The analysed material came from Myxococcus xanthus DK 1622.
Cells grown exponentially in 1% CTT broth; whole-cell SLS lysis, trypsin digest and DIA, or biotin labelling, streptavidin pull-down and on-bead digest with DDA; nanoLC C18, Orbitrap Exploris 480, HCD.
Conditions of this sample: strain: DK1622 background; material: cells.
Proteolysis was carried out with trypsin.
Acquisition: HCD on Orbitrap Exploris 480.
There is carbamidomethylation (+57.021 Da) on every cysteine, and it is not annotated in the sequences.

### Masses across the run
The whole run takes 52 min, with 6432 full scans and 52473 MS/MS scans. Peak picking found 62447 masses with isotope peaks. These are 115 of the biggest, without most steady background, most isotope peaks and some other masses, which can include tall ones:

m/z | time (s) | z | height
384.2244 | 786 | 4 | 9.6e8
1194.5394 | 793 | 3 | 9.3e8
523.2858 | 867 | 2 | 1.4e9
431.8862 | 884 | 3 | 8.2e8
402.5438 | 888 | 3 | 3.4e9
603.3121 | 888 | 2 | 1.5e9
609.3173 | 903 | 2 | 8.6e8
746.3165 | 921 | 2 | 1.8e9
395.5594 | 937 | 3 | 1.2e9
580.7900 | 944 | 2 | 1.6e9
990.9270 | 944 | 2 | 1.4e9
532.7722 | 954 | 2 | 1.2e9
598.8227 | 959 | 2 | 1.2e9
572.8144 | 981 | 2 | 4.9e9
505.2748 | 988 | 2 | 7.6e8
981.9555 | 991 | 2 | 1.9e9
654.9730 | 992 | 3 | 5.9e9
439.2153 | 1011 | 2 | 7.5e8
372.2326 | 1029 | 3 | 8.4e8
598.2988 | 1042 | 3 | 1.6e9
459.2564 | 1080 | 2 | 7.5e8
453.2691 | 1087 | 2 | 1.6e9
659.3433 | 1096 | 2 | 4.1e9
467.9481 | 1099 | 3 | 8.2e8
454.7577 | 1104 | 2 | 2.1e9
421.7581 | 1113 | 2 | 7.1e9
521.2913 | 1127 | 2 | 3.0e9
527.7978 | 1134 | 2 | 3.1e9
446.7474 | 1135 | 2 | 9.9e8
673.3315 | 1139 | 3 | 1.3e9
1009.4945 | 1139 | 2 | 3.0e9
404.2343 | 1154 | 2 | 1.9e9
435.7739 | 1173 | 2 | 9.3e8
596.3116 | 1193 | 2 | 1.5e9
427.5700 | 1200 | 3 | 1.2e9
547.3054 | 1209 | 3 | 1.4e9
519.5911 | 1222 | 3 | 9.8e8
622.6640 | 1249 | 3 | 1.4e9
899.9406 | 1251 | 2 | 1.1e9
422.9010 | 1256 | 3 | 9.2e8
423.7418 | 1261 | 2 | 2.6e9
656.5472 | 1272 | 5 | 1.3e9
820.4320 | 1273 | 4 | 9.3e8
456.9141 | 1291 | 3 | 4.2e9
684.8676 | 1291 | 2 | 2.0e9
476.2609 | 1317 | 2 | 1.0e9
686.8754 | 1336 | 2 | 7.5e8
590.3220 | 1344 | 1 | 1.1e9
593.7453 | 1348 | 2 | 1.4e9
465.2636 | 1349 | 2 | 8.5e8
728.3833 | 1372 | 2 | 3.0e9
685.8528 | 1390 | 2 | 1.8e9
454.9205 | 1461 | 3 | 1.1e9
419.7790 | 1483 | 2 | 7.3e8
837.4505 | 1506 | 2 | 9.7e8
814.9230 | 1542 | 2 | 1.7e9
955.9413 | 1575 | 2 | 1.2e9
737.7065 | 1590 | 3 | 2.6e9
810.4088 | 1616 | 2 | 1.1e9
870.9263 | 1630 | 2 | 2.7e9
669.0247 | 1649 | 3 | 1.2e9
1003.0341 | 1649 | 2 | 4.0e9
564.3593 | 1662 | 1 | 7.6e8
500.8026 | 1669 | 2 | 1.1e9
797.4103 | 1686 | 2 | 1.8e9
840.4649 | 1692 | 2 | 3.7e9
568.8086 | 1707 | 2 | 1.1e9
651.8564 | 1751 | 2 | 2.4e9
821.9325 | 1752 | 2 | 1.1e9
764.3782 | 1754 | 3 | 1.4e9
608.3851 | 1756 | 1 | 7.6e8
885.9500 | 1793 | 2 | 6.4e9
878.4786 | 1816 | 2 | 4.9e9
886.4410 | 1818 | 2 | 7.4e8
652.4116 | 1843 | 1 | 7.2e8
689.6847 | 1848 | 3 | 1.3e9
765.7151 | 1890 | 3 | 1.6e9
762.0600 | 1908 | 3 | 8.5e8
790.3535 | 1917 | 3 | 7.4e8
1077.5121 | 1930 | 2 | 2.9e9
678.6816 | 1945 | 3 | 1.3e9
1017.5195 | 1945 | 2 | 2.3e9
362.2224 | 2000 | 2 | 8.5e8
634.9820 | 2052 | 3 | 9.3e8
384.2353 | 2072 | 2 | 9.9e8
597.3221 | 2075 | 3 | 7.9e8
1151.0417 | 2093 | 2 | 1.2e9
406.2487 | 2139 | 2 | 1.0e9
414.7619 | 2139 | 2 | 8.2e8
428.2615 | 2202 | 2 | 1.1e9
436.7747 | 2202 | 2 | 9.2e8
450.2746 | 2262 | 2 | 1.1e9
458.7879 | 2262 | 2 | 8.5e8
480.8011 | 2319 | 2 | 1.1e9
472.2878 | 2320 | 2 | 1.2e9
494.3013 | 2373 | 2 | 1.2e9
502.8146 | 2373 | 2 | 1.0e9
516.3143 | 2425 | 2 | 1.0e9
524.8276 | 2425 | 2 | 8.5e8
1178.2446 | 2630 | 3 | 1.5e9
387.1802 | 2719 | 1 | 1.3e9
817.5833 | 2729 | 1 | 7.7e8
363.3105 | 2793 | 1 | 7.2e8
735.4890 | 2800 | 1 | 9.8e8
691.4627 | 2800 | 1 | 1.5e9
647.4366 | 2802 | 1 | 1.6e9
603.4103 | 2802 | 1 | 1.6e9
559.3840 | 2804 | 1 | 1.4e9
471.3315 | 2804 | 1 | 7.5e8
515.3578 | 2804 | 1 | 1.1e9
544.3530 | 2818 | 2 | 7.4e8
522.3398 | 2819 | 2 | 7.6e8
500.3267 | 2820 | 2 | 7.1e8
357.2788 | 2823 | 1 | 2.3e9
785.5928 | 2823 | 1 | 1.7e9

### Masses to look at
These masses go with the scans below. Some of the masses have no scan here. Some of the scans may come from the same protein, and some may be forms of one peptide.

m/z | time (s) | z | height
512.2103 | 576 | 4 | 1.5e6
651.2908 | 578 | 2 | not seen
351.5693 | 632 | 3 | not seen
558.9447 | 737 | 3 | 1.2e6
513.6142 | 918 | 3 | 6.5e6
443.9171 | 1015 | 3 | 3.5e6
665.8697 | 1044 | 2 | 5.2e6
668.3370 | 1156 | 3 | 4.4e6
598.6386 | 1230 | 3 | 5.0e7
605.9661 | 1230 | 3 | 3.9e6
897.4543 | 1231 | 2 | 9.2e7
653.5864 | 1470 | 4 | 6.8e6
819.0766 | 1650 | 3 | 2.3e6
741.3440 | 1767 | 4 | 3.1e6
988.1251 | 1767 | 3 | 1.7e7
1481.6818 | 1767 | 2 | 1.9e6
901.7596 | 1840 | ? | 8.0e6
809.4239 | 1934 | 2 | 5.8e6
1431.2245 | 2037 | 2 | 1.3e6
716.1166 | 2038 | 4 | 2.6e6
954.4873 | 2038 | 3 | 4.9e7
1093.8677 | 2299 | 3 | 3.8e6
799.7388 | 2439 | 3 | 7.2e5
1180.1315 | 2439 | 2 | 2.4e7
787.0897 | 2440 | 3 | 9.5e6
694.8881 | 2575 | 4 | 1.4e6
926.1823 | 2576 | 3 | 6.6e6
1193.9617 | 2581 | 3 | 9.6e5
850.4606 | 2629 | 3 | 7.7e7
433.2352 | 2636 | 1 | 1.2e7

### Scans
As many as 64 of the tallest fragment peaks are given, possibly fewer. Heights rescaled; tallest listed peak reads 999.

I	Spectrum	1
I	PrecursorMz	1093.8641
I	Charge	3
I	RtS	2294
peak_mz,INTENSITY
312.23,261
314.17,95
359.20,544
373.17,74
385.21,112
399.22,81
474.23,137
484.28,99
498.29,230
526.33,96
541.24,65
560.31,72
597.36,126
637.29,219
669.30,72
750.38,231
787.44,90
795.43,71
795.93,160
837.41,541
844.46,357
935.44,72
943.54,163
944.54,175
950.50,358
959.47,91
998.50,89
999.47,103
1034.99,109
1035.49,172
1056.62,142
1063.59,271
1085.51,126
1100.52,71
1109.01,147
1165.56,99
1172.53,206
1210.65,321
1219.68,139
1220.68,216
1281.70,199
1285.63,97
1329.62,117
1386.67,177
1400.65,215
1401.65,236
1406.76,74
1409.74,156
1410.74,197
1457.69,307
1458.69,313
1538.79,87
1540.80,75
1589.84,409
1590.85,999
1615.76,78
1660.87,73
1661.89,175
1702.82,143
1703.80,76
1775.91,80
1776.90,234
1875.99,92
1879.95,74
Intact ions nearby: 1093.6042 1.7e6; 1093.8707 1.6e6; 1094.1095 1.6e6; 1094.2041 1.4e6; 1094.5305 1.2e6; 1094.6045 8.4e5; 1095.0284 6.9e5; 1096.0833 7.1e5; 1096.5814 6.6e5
Marked peaks:
y3	359.20
y7	837.41
y8	950.50
y10	1210.65
b15 M+1	1458.69
b15	1457.69
y9	1063.59
b14 M+1	1401.65
y6	750.38
y5	637.29
b14	1400.65
y11	1281.70
y12 M+1	1410.74
b20^2 M+1	1035.49
y12	1409.74
y4	474.23
b13	1329.62
b20^2	1034.99
b19^2	999.47
b9	959.47
y13	1538.79
b7-H2O^2	373.17
b18^2	935.44
Best hit: IEGNPDHPVNQGAAGPWEQAFLLSLYDPSR via the M+1 peak
Probability: 0.75
Competing matches: IEGNPDHPVNQGAAGPWEQ(+0.98)AFLLSLYDPSR - 0.10
The 1 Da shift has two readings: isotope or deamidation.

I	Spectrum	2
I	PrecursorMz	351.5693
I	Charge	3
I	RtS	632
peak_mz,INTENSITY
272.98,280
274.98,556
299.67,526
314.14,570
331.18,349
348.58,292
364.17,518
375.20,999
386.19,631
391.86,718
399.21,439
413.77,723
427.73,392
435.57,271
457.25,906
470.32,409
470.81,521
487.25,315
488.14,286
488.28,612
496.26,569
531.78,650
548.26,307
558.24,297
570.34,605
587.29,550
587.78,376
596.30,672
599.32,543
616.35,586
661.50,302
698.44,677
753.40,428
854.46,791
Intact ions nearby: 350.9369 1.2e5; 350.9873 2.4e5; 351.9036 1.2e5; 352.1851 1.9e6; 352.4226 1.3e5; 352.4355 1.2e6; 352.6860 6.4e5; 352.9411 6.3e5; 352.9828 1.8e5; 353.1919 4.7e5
Marked peaks:
y4	457.25
y7^2	413.77
y6	698.44
y5	570.34
y8^2	470.32
Best hit: ILKKLPNAR
Probability: 0.99
Competing matches: none found
Probable co-eluting peptide: TLEAHTHQLEAR (4+), giving y3 375.20, y4 488.28, y5 616.35, y6 753.40, y7 854.46

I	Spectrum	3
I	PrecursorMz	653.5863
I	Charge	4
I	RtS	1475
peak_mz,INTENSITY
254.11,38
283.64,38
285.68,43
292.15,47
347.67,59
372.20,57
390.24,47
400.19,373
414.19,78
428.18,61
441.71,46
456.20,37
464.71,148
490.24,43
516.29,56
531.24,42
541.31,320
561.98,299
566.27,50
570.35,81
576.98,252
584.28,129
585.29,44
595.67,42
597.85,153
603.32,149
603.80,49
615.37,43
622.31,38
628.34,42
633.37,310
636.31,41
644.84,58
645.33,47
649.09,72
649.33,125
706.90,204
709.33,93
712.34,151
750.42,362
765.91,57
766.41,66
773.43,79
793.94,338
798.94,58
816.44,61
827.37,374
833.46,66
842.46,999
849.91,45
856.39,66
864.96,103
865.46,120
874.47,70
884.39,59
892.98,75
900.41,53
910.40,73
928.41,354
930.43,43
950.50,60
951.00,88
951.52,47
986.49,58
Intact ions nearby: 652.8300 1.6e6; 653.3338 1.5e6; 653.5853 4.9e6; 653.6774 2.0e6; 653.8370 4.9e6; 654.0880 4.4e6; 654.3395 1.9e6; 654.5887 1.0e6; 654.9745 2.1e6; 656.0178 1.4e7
Marked peaks:
y16^2	842.46
b8	827.37
b4	400.19
y14^2	750.42
b9	928.41
y15^2	793.94
y10^2	541.31
y12^2	633.37
y16^3	561.98
y13^2	706.90
y11^2	597.85
b7	712.34
b9^2	464.71
b6	584.28
parent-NH3^4	649.33
b14^2	709.33
y18^2 M+1	951.00
y5	570.35
b8^2	414.19
y17^2	892.98
b9-H2O	910.40
parent-H2O^4	649.09
y16-H2O^2	833.46
int(PSQD)	428.18
y18^2	950.50
b7-H2O^2	347.67
a4	372.20
a9	900.41
b6-H2O	566.27
y5^2	285.68
y17^3	595.67
b6-H2O^2	283.64
Best hit: RDGAPSQDTPSSFALPVVTDRPAAR
Probability: 0.99
Competing matches: none found

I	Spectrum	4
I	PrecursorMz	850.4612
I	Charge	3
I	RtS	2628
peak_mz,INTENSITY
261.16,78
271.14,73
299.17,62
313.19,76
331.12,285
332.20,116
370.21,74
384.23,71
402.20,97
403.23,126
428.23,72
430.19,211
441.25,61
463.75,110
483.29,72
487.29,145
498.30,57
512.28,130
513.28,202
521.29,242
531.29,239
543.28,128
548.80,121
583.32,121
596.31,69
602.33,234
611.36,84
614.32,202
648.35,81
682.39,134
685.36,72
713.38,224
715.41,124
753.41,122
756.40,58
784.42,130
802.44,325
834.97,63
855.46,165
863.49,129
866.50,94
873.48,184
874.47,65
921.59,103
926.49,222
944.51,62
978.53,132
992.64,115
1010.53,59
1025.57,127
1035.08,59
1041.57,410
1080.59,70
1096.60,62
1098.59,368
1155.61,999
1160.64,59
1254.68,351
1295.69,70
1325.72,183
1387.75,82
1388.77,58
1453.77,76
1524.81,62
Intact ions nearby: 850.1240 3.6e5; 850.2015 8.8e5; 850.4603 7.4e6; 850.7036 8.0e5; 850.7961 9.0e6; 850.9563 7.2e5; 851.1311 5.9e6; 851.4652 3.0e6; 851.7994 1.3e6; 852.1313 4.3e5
Marked peaks:
y14	1155.61
y12	1041.57
y13	1098.59
y15	1254.68
y9	802.44
b3	331.12
y12^2	521.29
y6	531.29
y7	602.33
b7	713.38
b10	926.49
b4	430.19
b6	614.32
y10	873.48
y16	1325.72
b9	855.46
y12-H2O^2	512.28
b8	784.42
b5	543.28
b11	1025.57
y4	403.23
y8	715.41
y3	332.20
a4	402.20
y2	261.16
y17	1453.77
int(AVAA)	313.19
int(AVAQ)	370.21
int(AQA)	271.14
b14	1295.69
y21-H2O^2	874.47
y11	944.51
int(VAQ)	299.17
y18	1524.81
b12	1096.60
Best hit: SQDVLAVAAAVAQAVGGPAASLAGAAANK
Probability: 0.99
Competing matches: none found

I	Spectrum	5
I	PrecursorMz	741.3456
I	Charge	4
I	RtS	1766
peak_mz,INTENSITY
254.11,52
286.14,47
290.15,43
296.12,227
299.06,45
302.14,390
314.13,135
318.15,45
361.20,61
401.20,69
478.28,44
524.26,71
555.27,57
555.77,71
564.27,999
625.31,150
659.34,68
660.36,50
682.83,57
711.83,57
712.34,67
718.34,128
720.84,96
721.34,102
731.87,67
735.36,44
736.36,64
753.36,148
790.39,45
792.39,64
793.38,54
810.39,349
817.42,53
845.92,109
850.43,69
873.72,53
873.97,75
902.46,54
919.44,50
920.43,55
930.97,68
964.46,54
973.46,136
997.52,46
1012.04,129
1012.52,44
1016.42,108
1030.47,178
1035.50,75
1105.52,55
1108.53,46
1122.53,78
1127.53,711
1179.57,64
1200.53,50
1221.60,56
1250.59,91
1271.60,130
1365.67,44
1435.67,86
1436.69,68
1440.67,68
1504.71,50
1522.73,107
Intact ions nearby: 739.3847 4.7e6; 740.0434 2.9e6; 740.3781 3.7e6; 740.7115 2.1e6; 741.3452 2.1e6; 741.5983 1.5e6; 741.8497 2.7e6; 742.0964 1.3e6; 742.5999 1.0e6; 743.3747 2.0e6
Marked peaks:
y9^2	564.27
y9	1127.53
b3	302.14
y6	810.39
int(PSE-H2O)	296.12
y8	1030.47
y4	625.31
y5	753.36
y7	973.46
int(PSE)	314.13
b15^2	718.34
b16	1522.73
y12^2 M+1	721.34
y12^2	720.84
b13	1250.59
b15	1435.67
y3	524.26
y9-H2O^2 M+1	555.77
b4	401.20
y12	1440.67
y12-H2O^2 M+1	712.34
b12	1179.57
y2	361.20
y12-H2O^2	711.83
y9-H2O^2	555.27
b14^2	682.83
b23^2	1105.52
b16-H2O	1504.71
int(VGE)	286.14
b11	1108.53
int(PGY)	318.15
y5-H2O	735.36
Best hit: SDVVGEALEHAAANASPSEPGYGQTYWR
Probability: 0.99
Competing matches: none found

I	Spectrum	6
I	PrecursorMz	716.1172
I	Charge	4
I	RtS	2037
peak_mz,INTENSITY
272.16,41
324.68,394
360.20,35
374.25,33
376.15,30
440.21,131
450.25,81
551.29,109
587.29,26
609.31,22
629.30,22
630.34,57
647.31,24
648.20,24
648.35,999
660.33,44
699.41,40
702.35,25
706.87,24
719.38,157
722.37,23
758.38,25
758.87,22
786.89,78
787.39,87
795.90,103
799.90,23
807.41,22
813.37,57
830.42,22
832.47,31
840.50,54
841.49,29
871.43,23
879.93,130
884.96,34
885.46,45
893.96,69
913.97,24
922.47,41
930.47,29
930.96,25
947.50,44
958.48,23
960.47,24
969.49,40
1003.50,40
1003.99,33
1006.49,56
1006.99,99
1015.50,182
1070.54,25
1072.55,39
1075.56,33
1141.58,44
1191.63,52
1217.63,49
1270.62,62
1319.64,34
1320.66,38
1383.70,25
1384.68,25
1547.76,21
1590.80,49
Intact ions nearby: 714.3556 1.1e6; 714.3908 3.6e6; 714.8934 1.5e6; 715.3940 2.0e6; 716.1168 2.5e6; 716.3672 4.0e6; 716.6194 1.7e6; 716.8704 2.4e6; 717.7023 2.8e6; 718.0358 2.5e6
Marked peaks:
y6	648.35
y6^2	324.68
b19^2	1015.50
y7	719.38
int(PVGAD)	440.21
y5	551.29
b14^2	795.90
b19-NH3^2	1006.99
b14-NH3^2	787.39
y4	450.25
b14-H2O^2	786.89
b16^2	893.96
y6-H2O	630.34
b19-H2O^2	1006.49
b11	1217.63
b14	1590.80
b16-H2O^2 M+1	885.46
y9	947.50
b3	272.16
b17^2	922.47
y7^2	360.20
b16-H2O^2	884.96
y11	1075.56
y8	832.47
int(PDY)	376.15
y9-NH3	930.47
y7-NH3	702.35
b17-NH3^2	913.97
b9	960.47
b6	647.31
b13^2	722.37
b8-H2O	871.43
b6-H2O	629.30
b11^2	609.31
Best hit: LGTPDYLEATRPEFPVGADLAPTGFAR
Probability: 0.99
Competing matches: none found

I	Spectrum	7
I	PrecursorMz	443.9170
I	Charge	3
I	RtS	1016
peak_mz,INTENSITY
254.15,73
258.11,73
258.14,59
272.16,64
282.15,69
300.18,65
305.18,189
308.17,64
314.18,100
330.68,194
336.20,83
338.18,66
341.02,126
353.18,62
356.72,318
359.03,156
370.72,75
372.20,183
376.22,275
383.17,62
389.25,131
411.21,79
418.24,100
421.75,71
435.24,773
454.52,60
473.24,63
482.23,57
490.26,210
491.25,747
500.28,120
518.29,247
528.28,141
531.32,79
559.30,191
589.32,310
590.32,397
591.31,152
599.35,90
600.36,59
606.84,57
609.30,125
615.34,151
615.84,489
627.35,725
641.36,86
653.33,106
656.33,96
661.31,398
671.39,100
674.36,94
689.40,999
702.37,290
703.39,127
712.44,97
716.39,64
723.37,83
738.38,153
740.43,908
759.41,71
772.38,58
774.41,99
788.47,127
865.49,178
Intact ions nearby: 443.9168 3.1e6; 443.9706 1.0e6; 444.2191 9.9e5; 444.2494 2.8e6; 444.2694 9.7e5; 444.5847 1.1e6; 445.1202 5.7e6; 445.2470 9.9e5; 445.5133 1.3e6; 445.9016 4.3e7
Marked peaks:
b6	740.43
y5	491.25
b5	627.35
y11^2	615.84
y6	590.32
y4	376.22
y10^2	559.30
y3	305.18
int(LREE)	528.28
y7	703.39
b5^2	314.18
a6	712.44
a5	599.35
b6^2	370.72
int(N(+0.98)AA)	258.11
y5-H2O	473.24
y11-H2O^2	606.84
Best hit: VLREELVN(+0.98)AASK
Probability: 0.98
Competing matches: none found

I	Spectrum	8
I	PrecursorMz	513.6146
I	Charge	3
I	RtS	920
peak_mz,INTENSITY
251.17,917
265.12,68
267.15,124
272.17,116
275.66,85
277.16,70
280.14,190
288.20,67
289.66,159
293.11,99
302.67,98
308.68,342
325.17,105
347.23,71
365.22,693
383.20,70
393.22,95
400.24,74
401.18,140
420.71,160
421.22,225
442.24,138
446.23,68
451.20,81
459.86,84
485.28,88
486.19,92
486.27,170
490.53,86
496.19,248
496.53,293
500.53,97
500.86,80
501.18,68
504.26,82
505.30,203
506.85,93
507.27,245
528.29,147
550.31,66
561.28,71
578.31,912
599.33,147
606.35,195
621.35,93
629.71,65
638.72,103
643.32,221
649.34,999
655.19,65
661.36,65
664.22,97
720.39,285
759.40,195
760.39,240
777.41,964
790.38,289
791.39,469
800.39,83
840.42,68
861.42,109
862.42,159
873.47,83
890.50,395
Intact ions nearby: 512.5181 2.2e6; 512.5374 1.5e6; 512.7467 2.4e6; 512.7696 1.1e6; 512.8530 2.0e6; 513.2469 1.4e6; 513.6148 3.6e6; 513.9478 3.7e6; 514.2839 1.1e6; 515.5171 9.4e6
Marked peaks:
b7	649.34
y8	777.41
b6	578.31
y9	890.50
y7	720.39
b5	507.27
y8-NH3	760.39
y5	505.30
y6	606.35
y8-H2O	759.40
b3	280.14
b6^2	289.66
b7^2	325.17
b4	393.22
y13-H2O^2	621.35
y9-NH3	873.47
y3	347.23
b6-NH3	561.28
a6	550.31
Best hit: AHAINAALGNTGTTVK
Probability: 0.99
Competing matches: none found

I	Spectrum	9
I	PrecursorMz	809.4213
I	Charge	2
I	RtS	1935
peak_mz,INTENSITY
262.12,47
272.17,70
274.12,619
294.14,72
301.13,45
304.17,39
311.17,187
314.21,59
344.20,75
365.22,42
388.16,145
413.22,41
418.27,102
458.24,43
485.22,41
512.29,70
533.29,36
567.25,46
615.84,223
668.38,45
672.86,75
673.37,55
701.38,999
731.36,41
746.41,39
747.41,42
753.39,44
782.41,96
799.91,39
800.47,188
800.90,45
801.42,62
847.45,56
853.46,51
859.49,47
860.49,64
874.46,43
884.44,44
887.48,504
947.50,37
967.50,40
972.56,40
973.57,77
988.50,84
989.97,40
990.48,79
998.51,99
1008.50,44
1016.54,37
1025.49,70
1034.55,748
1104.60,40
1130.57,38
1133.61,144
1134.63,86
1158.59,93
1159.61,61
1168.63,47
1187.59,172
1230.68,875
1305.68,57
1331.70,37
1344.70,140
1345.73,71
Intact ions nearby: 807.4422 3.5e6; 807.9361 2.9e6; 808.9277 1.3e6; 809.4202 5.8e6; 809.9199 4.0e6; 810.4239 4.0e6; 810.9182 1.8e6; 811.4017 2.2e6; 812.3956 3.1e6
Marked peaks:
y7	701.38
y12	1230.68
y10	1034.55
b2	274.12
y9	887.48
y12^2	615.84
int(NPV)	311.17
b3	388.16
y11	1133.61
y4	418.27
int(PVF)	344.20
y13^2	672.86
b5-NH3	567.25
parent-NH3^2	800.90
int(WN)	301.13
b4	485.22
b6	731.36
y10-H2O	1016.54
y5	533.29
Best hit: SWNPVFSVPADTGLK
Probability: 0.99
Competing matches: none found

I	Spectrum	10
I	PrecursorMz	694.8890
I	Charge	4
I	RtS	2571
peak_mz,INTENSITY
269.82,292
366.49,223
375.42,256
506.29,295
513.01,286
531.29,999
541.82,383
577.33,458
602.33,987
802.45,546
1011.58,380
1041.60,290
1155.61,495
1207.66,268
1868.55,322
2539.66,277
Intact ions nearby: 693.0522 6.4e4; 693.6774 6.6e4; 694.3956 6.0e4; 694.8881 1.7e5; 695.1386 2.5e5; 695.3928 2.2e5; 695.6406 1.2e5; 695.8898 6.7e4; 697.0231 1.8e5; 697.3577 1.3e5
Compared with scan 4, the neutral mass is about 227.17 Da heavier. Shared peaks include that scan's y6, y7, y9 and y14. Shifted by that mass: scan 4's b8 to 1011.58 (b10 here).
Marked peaks:
y6	531.29
y7	602.33
y9	802.45
y14	1155.61
b12^2	577.33
b11^2	541.82
b10	1011.58
b10^2	506.29
Best hit: VKSQDVLAVAAAVAQAVGGPAASLAGAAANK
Probability: 0.60
Competing matches: none found

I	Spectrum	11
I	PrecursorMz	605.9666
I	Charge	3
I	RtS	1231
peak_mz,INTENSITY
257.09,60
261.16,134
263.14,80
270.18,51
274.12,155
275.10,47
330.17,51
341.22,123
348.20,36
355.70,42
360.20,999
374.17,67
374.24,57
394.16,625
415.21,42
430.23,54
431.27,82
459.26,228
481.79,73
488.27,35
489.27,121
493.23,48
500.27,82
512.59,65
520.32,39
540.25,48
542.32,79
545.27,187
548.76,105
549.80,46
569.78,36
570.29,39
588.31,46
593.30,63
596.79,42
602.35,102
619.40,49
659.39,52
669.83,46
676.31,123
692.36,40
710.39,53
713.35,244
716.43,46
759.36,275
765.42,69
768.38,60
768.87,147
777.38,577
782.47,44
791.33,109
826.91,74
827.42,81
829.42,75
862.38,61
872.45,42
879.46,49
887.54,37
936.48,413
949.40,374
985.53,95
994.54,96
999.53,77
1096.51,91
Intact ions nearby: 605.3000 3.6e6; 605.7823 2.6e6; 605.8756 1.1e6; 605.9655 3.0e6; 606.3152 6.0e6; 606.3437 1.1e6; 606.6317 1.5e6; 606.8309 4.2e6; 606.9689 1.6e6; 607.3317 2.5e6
Marked peaks:
y14^2	777.38
y13^2	713.35
y14-NH3^2	768.87
y4	489.27
y15^2 M+1	827.42
b2	263.14
y15^2	826.91
b3-NH3	374.17
y14-H2O^2	768.38
y6	659.39
y12^2	669.83
y10^2	569.78
Best hit: YVQSSIAEQEGLSQVR and a sodium ion in place of a proton (+21.982 Da), position not fixed by the fragments
Probability: 0.90
Competing matches: none found

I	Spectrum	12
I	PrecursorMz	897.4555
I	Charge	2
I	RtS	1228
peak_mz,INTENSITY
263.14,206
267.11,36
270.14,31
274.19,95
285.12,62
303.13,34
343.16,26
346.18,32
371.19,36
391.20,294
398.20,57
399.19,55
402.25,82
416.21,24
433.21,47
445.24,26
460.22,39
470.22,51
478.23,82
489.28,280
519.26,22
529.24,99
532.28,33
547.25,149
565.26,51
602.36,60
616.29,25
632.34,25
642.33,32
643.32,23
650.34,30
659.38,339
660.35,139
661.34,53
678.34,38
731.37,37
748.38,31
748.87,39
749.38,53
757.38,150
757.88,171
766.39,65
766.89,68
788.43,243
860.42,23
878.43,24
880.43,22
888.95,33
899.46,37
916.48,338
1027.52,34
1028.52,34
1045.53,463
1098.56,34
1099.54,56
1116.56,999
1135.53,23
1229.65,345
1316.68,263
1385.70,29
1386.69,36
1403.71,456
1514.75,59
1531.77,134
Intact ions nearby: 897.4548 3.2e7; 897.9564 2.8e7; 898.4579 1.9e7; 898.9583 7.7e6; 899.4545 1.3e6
Compared with scan 11, the neutral mass is about 21.98 Da lighter. Recurring here: that scan's b2, y4 and y6. Moved by the same mass, divided by the ion's charge: scan 11's y14^2 to 766.39.
Marked peaks:
y10	1116.56
y9	1045.53
y13	1403.71
y11	1229.65
y6	659.38
y8	916.48
b3	391.20
y4	489.28
y12	1316.68
y7	788.43
b2	263.14
y14-H2O^2 M+1	757.88
y14-H2O^2	757.38
b5-H2O	547.25
y14	1531.77
y2	274.19
y3	402.25
b4	478.23
y14^2 M+1	766.89
y14^2	766.39
int(QSS-H2O)	285.12
y5	602.36
y14-NH3	1514.75
y10-NH3	1099.54
b7	749.38
b5	565.26
b4-H2O	460.22
b6	678.34
y8-NH3	899.46
b7-H2O	731.37
y13-NH3	1386.69
y10-H2O	1098.56
int(QSS)	303.13
y9-H2O M+1	1028.52
y9-H2O	1027.52
parent-NH3^2	888.95
y13-H2O	1385.70
b8	878.43
int(QSSI)	416.21
b8-H2O	860.42
b10	1135.53
Best hit: YVQSSIAEQEGLSQVR
Probability: 0.99
Competing matches: none found

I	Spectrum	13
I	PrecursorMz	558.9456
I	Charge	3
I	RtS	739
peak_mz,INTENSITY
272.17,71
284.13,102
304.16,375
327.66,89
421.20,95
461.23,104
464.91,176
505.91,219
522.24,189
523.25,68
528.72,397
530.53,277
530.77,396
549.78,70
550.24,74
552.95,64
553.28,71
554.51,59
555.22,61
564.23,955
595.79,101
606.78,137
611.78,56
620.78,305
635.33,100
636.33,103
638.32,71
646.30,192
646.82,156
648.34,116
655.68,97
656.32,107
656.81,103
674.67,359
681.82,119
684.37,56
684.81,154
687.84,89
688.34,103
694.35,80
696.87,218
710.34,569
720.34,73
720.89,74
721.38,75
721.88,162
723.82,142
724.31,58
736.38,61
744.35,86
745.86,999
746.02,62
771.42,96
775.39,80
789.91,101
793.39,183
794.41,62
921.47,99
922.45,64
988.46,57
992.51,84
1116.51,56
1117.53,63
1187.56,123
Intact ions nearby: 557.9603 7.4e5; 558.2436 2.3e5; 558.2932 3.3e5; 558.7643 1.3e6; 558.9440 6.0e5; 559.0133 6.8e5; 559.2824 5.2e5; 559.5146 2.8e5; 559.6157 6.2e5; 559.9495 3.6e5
Marked peaks:
y14^2	745.86
y13^2	710.34
b11^2	530.77
y2	304.16
y11^2	646.30
b11-NH3^2	522.24
y15-H2O^2	793.39
y12^2	681.82
y10^2	595.79
y6	771.42
parent-NH3^3	553.28
parent-H2O^3	552.95
Best hit: ALAGATACSTRPVDER
Probability: 0.99
Competing matches: none found

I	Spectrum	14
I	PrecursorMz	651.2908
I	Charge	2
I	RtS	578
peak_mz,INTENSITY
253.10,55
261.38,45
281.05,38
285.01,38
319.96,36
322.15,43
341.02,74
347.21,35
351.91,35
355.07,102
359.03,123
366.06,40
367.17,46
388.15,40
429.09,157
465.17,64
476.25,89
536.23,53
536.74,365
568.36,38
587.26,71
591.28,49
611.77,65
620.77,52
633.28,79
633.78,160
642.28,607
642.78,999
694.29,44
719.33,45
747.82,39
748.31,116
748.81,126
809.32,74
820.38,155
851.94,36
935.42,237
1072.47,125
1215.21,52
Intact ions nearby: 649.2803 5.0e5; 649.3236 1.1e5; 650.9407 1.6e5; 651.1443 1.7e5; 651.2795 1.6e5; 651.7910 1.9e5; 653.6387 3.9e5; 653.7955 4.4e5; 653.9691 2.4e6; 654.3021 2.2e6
Marked peaks:
parent-NH3^2	642.78
parent-H2O^2	642.28
y9^2	536.74
y8	935.42
y7	820.38
y9	1072.47
y4	476.25
b7-NH3	809.32
y10^2	587.26
b4-NH3	465.17
int(HD)	253.10
b3	367.17
y6	719.33
y3	347.21
Best hit: QTHDTQDEATR
Probability: 0.99
Competing matches: none found

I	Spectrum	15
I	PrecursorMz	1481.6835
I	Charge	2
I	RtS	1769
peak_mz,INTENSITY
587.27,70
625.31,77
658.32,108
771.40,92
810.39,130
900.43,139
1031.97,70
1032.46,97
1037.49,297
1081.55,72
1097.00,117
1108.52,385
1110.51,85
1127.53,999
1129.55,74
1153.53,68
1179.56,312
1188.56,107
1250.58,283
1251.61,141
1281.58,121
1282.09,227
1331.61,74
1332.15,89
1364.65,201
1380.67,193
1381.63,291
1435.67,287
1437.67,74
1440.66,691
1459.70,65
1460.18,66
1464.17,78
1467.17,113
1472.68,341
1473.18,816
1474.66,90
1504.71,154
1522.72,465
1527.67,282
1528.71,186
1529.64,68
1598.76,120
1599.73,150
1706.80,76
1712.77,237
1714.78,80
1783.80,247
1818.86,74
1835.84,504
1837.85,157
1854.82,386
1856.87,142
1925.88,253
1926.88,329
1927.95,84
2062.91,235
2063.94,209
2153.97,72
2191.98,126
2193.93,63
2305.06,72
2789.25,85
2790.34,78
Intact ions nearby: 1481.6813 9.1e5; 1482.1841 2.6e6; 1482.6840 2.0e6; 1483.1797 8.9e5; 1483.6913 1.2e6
Same neutral mass as scan 5, in a different charge state and at about the same time. Recurring here: scan 5's b12, b13, b15, b16, y4, y6, y9 and y12.
Marked peaks:
y9	1127.53
parent-NH3^2	1473.18
y12	1440.66
b19	1835.84
b16	1522.72
y17	1854.82
b11	1108.52
parent-H2O^2	1472.68
y18 M+1	1926.88
b12	1179.56
b10	1037.49
b15	1435.67
b13	1250.58
y13	1527.67
y18	1925.88
y16	1783.80
y15	1712.77
y19	2062.91
y24^2 M+1	1282.09
b14	1364.65
y26^2	1380.67
y17-NH3	1837.85
b16-H2O	1504.71
b9	900.43
y6	810.39
y20	2191.98
y24^2	1281.58
b23-NH3^2	1097.00
b7	658.32
y22^2	1188.56
y19^2 M+1	1032.46
b8	771.40
y9-NH3	1110.51
y4	625.31
b18	1706.80
y21	2305.06
b6	587.27
y19^2	1031.97
Best hit: SDVVGEALEHAAANASPSEPGYGQTYWR
Probability: 0.99
Competing matches: none found

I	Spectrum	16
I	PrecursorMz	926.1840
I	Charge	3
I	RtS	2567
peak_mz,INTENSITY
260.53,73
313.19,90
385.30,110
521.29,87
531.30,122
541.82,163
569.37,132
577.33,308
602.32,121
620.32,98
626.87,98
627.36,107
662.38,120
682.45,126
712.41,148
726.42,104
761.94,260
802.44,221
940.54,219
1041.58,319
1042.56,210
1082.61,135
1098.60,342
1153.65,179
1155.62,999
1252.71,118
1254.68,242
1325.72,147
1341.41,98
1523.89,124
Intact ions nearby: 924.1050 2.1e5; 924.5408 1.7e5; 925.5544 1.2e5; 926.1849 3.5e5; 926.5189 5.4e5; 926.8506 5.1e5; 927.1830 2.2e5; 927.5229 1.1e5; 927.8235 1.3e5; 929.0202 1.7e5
Relative to scan 4, the neutral mass is about 227.17 Da heavier. Shared peaks include scan 4's y7, y9, y12, y12^2, y13, y14, y15 and y16. Moved by the same mass: that scan's b7 to 940.54 (b9 here), b9 to 1082.61 (b11 here), b10 to 1153.65 (b12 here), b11 to 1252.71 (b13 here).
Marked peaks:
y14	1155.62
y13	1098.60
y12	1041.58
b12^2	577.33
b16^2	761.94
y15	1254.68
y9	802.44
b9	940.54
b12	1153.65
b11^2	541.82
y16	1325.72
b11	1082.61
y6	531.30
y7	602.32
b14^2	662.38
b13	1252.71
b15^2	726.42
b13^2	626.87
int(AVAA)	313.19
y12^2	521.29
Best hit: VKSQDVLAVAAAVAQAVGGPAASLAGAAANK
Probability: 0.90
Competing matches: none found

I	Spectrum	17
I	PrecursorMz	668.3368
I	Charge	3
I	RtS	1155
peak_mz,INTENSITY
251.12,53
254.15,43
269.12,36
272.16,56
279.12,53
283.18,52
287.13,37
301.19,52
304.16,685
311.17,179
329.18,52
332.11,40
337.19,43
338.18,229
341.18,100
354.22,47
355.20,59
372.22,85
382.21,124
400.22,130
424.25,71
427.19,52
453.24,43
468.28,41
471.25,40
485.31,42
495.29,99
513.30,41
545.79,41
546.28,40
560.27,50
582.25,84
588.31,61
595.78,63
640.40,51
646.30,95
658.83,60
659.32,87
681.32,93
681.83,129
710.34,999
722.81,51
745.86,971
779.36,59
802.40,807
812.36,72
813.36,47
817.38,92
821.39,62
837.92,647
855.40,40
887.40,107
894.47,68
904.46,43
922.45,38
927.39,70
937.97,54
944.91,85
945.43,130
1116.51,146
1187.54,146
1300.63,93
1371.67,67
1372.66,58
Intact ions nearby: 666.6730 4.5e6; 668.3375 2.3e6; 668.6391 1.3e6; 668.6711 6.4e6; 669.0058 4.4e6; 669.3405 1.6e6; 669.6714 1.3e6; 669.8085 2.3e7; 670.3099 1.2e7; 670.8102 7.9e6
Against scan 13, the neutral mass is about 328.17 Da heavier. Shared peaks include that scan's y2, y10^2, y11^2, y12^2, y13^2 and y14^2.
Marked peaks:
y13^2	710.34
y14^2	745.86
y15^2	802.40
y2	304.16
y16^2	837.92
b4-H2O	311.17
b5	400.22
y12^2	681.83
b5-H2O	382.21
b6-H2O	495.29
y11^2	646.30
a5	372.22
y17^2	894.47
b15-NH3	1371.67
y10^2	595.78
int(ASL)	272.16
y18^2	937.97
y4-NH3^2	251.12
a4	301.19
b4	329.18
int(ASL-H2O)	254.15
a6	485.31
b6	513.30
y2-NH3	287.13
Best hit: GASLALAGATACSTRPVDER
Probability: 0.99
Competing matches: none found

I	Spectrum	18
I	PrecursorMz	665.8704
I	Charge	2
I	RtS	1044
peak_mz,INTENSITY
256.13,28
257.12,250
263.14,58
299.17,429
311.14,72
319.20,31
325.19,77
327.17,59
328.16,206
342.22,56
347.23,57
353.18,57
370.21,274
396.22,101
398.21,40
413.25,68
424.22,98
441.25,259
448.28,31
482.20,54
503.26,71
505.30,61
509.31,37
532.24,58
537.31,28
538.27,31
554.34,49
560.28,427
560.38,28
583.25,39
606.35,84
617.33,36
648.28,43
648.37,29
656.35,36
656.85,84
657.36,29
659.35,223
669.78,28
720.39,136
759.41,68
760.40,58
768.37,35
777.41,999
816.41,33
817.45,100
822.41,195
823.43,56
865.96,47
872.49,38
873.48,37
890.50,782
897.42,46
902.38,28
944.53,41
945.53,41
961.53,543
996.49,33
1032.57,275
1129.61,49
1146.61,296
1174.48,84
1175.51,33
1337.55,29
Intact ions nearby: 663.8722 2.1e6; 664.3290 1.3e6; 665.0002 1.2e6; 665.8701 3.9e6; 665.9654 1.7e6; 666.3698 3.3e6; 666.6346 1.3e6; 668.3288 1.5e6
Compared with scan 8, this peptide measures about 208.10 Da lighter. The peaks in common include that scan's y3, y5, y6, y7, y8 and y9. Moved by the same mass: scan 8's b5 to 299.17 (b3 here), b6 to 370.21 (b4 here), b7 to 441.25 (b5 here).
Marked peaks:
y8	777.41
y9	890.50
y10	961.53
b3	299.17
y12	1146.61
y11	1032.57
b4	370.21
b5	441.25
int(NAA)	257.12
y7	720.39
b5-NH3	424.22
y6	606.35
a5	413.25
y5	505.30
b4-NH3	353.18
y3	347.23
a4	342.22
y9-H2O	872.49
y4	448.28
parent-NH3^2	657.36
Best hit: AINAALGNTGTTVK
Probability: 0.99
Competing matches: none found

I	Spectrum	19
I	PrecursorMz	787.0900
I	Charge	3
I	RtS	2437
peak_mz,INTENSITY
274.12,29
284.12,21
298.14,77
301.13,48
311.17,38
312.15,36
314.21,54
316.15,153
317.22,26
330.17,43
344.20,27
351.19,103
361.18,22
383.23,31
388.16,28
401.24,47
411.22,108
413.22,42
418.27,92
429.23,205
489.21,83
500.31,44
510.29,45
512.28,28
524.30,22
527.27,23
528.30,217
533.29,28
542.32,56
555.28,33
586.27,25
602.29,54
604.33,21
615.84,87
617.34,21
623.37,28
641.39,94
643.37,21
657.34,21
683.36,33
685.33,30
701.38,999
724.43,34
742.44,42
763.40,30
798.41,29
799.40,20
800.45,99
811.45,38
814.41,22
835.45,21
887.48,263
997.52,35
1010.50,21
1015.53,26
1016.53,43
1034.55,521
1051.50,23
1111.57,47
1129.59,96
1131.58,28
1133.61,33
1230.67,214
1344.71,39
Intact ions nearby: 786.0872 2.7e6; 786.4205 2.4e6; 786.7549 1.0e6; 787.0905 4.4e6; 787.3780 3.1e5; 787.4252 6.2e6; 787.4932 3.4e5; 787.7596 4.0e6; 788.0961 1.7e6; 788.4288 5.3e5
Relative to scan 9, the neutral mass is about 741.42 Da heavier. Recurring here: that scan's y4, y5, y7, y9, y10, y11, y12 and y12^2. Shifted by that mass: that scan's b3 to 1129.59 (b10 here).
Marked peaks:
y7	701.38
y10	1034.55
y9	887.48
b5	528.30
y12	1230.67
b4	429.23
b3	316.15
b4-H2O	411.22
y7^2	351.19
y8	800.45
b10	1129.59
b6	641.39
y4	418.27
y12^2	615.84
int(TSWN)	489.21
b3-H2O	298.14
int(TLV)	314.21
int(WN)	301.13
b10-H2O	1111.57
y4-NH3	401.24
b5-H2O	510.29
a5	500.31
int(DTL)	330.17
b7	742.44
y13	1344.71
b8-H2O	811.45
int(NPV)	311.17
int(DTL-H2O)	312.15
b7-H2O	724.43
int(PADTGL)	555.28
y11	1133.61
int(SW)	274.12
y5	533.29
b6-H2O	623.37
int(SWN)	388.16
int(PVF)	344.20
y3	317.22
y6	604.33
int(PAD)	284.12
Best hit: VDTLVITSWNPVFSVPADTGLK
Probability: 0.99
Competing matches: none found

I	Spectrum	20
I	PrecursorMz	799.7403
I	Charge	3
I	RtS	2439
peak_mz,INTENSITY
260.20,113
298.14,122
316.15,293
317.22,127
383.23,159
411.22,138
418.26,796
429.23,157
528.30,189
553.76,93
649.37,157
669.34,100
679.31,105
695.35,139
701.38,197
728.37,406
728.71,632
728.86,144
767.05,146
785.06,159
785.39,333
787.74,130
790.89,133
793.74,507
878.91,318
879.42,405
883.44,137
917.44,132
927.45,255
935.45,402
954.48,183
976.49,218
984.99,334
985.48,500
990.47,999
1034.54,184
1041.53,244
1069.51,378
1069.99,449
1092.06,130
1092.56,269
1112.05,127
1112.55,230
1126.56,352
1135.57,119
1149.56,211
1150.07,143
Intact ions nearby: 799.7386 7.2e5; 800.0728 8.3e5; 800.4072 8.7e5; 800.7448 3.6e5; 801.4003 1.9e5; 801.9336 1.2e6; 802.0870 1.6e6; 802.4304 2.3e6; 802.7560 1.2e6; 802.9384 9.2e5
Marked peaks: none made
Best hit: not identified

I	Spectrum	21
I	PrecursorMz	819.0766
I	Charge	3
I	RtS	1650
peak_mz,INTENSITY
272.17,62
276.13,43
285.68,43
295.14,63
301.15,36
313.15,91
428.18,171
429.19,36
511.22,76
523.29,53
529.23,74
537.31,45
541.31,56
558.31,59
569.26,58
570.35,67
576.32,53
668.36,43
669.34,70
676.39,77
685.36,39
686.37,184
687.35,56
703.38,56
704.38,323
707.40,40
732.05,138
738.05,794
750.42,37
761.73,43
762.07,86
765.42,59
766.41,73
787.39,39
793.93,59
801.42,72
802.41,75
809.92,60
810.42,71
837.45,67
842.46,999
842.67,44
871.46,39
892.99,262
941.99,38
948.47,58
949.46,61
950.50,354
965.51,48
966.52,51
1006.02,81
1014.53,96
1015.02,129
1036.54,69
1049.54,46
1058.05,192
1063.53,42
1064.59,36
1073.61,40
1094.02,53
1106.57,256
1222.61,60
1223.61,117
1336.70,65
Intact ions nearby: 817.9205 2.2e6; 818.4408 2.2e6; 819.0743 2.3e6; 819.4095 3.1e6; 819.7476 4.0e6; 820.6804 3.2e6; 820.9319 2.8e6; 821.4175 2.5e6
Against scan 3, this peptide measures about 156.11 Da lighter. Shared peaks include scan 3's y5, y5^2, y10^2, y14^2, y15^2, y16^2, y17^2 and y18^2. Moved by the same mass: scan 3's b6 to 428.18 (b5 here).
Marked peaks:
y16^2	842.46
y21^3	738.05
y18^2	950.50
y17^2	892.99
y21^2	1106.57
y20^2	1058.05
b5	428.18
y19^2	1014.53
int(PSQ)	313.15
y22^3 M+1	762.07
y19-NH3^2	1006.02
int(PSQDT)	529.23
y5	570.35
int(PSQ-H2O)	295.14
y15^2	793.93
y10^2	541.31
y20-NH3^2	1049.54
y22^3	761.73
y5^2	285.68
y6	685.36
y18-NH3^2	941.99
y14^2	750.42
y10-NH3	1064.59
Best hit: DGAPSQDTPSSFALPVVTDRPAAR
Probability: 0.90
Competing matches: none found

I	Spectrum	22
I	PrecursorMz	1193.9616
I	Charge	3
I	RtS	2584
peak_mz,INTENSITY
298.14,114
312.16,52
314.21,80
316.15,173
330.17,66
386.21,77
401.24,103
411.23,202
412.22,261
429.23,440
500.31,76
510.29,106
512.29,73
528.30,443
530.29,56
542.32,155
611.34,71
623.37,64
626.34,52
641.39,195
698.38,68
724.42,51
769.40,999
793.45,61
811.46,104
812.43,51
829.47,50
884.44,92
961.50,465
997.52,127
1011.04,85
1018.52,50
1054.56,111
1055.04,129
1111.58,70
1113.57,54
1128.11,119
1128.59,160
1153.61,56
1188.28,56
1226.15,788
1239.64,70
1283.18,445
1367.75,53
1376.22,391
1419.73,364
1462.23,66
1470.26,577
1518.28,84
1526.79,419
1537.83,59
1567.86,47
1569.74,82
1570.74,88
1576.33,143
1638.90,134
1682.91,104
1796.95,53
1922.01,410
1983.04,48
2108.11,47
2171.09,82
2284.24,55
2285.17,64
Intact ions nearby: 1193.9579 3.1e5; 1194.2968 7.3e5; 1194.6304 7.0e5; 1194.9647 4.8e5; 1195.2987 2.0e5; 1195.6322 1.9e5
Against scan 19, this peptide measures about 1220.61 Da heavier. The peaks in common include that scan's b3, b4, b5 and b6. Shifted by that mass, divided by the ion's charge: that scan's y3 to 1537.83 (y14 here), y4 to 1638.90 (y15 here), y7 to 1922.01 (y18 here), y7^2 to 961.50 (y18^2 here), y9 to 2108.11 (y20 here).
Marked peaks:
y7	769.40
y23^2	1226.15
y27^2	1470.26
y18^2	961.50
y24^2	1283.18
b5	528.30
b4	429.23
y28^2	1526.79
y18	1922.01
y25^2	1376.22
y26^2	1419.73
b4-H2O	411.23
b6	641.39
b3	316.15
y29^2	1576.33
y15	1638.90
y9	997.52
y21^2	1128.11
b3-H2O	298.14
y20^2	1054.56
b5-H2O	510.29
b8-H2O	811.46
a4	401.24
y8	884.44
y19^2	1011.04
y28-NH3^2	1518.28
int(TLV)	314.21
y3	386.21
a5	500.31
b10-H2O	1111.58
y11	1239.64
int(DTL)	330.17
b6-H2O	623.37
y14	1537.83
parent-NH3^3	1188.28
y12	1367.75
int(DTL-H2O)	312.16
b7-H2O	724.42
b8	829.47
y20	2108.11
Best hit: VDTLVITSWNPVFSVPADTGLKELLDPATNPNR
Probability: 0.99
Competing matches: none found

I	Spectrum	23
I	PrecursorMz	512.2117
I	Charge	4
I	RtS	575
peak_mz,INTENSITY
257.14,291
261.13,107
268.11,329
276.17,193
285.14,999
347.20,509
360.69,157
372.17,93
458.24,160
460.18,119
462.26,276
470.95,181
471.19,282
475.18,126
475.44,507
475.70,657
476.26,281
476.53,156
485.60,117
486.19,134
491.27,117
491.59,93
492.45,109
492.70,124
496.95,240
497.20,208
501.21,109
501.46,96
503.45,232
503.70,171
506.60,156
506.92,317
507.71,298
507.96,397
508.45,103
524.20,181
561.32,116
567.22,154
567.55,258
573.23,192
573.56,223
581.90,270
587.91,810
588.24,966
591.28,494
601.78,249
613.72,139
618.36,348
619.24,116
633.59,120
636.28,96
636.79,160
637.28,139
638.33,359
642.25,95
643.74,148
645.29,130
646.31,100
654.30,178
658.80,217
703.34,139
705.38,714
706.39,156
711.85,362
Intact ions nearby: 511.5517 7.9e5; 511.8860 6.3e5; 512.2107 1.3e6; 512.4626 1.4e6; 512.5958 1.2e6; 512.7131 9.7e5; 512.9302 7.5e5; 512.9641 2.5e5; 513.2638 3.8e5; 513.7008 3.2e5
Marked peaks:
b2	285.14
y15^3 M+1	588.24
y15^3	587.91
y16^4 M+1	475.70
y3	347.20
y16^4	475.44
y5	591.28
parent-NH3^4	507.96
parent-H2O^4	507.71
a2	257.14
b14^3 M+1	567.55
y2	276.17
b13^3	524.20
y4-H2O	458.24
b14^3	567.22
b10^2	613.72
y16^3	633.59
b5	636.28
b3	372.17
Best hit: FHSYTAQTHDTQDEATR + a calcium ion in place of two protons (+37.947 Da) (site open)
Probability: 0.90
Competing matches: none found

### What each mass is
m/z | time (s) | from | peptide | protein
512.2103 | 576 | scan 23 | FHSYTAQTHDTQDEATR plus a calcium ion in place of two protons (+37.947 Da), site not determined | Molybdopterin oxidoreductase, iron-sulfur binding subunit (Q1CZF9)
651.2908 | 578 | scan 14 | QTHDTQDEATR | Molybdopterin oxidoreductase, iron-sulfur binding subunit (Q1CZF9)
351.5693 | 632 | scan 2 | ILKKLPNAR | Molybdopterin oxidoreductase, iron-sulfur binding subunit (Q1CZF9)
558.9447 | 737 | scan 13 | ALAGATACSTRPVDER | Molybdopterin oxidoreductase, iron-sulfur binding subunit (Q1CZF9)
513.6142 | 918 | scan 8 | AHAINAALGNTGTTVK | Molybdopterin oxidoreductase, iron-sulfur binding subunit (Q1CZF9)
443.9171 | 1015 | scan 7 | VLREELVN(+0.98)AASK | Molybdopterin oxidoreductase, iron-sulfur binding subunit (Q1CZF9)
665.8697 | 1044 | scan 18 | AINAALGNTGTTVK | Molybdopterin oxidoreductase, iron-sulfur binding subunit (Q1CZF9)
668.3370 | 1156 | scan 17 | GASLALAGATACSTRPVDER | Molybdopterin oxidoreductase, iron-sulfur binding subunit (Q1CZF9)
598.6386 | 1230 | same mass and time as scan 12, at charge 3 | YVQSSIAEQEGLSQVR | Molybdopterin oxidoreductase, iron-sulfur binding subunit (Q1CZF9)
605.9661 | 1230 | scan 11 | YVQSSIAEQEGLSQVR plus a sodium ion in place of a proton (+21.982 Da), site not determined | Molybdopterin oxidoreductase, iron-sulfur binding subunit (Q1CZF9)
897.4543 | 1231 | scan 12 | YVQSSIAEQEGLSQVR | Molybdopterin oxidoreductase, iron-sulfur binding subunit (Q1CZF9)
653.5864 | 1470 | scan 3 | RDGAPSQDTPSSFALPVVTDRPAAR | Molybdopterin oxidoreductase, iron-sulfur binding subunit (Q1CZF9)
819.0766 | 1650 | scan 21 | DGAPSQDTPSSFALPVVTDRPAAR | Molybdopterin oxidoreductase, iron-sulfur binding subunit (Q1CZF9)
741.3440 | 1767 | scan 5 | SDVVGEALEHAAANASPSEPGYGQTYWR | Molybdopterin oxidoreductase, iron-sulfur binding subunit (Q1CZF9)
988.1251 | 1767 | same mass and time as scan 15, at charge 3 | SDVVGEALEHAAANASPSEPGYGQTYWR | Molybdopterin oxidoreductase, iron-sulfur binding subunit (Q1CZF9)
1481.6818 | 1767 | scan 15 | SDVVGEALEHAAANASPSEPGYGQTYWR | Molybdopterin oxidoreductase, iron-sulfur binding subunit (Q1CZF9)
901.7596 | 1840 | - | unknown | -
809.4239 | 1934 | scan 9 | SWNPVFSVPADTGLK | Molybdopterin oxidoreductase, iron-sulfur binding subunit (Q1CZF9)
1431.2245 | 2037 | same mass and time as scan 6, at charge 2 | LGTPDYLEATRPEFPVGADLAPTGFAR | Molybdopterin oxidoreductase, iron-sulfur binding subunit (Q1CZF9)
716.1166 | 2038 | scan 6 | LGTPDYLEATRPEFPVGADLAPTGFAR | Molybdopterin oxidoreductase, iron-sulfur binding subunit (Q1CZF9)
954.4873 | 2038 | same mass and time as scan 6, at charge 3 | LGTPDYLEATRPEFPVGADLAPTGFAR | Molybdopterin oxidoreductase, iron-sulfur binding subunit (Q1CZF9)
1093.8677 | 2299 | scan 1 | IEGNPDHPVNQGAAGPWEQAFLLSLYDPSR via the M+1 peak (uncertain) | Molybdopterin oxidoreductase, iron-sulfur binding subunit (Q1CZF9)
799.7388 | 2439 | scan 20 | unknown | -
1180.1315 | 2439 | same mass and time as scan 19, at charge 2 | VDTLVITSWNPVFSVPADTGLK | Molybdopterin oxidoreductase, iron-sulfur binding subunit (Q1CZF9)
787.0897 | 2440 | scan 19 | VDTLVITSWNPVFSVPADTGLK | Molybdopterin oxidoreductase, iron-sulfur binding subunit (Q1CZF9)
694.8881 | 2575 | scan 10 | VKSQDVLAVAAAVAQAVGGPAASLAGAAANK (uncertain) | Molybdopterin oxidoreductase, iron-sulfur binding subunit (Q1CZF9), if the peptide is right
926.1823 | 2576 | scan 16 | VKSQDVLAVAAAVAQAVGGPAASLAGAAANK | Molybdopterin oxidoreductase, iron-sulfur binding subunit (Q1CZF9)
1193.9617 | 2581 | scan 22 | VDTLVITSWNPVFSVPADTGLKELLDPATNPNR | Molybdopterin oxidoreductase, iron-sulfur binding subunit (Q1CZF9)
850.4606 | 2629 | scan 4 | SQDVLAVAAAVAQAVGGPAASLAGAAANK | Molybdopterin oxidoreductase, iron-sulfur binding subunit (Q1CZF9)
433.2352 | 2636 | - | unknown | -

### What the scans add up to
- Scans 1, 2, 3, 4, 5, 6, 7, 8, 9, 11, 12, 13, 14, 15, 16, 17, 18, 19, 21, 22 and 23: 19 peptides of Molybdopterin oxidoreductase, iron-sulfur binding subunit (MXAN_6079, Q1CZF9). These scans cover residues 5-57, 63-89, 97-116, 160-189, 204-215, 244-269, 344-374, 416-447 and 458-490 of its 1064 residues. Scan 10 may belong here too.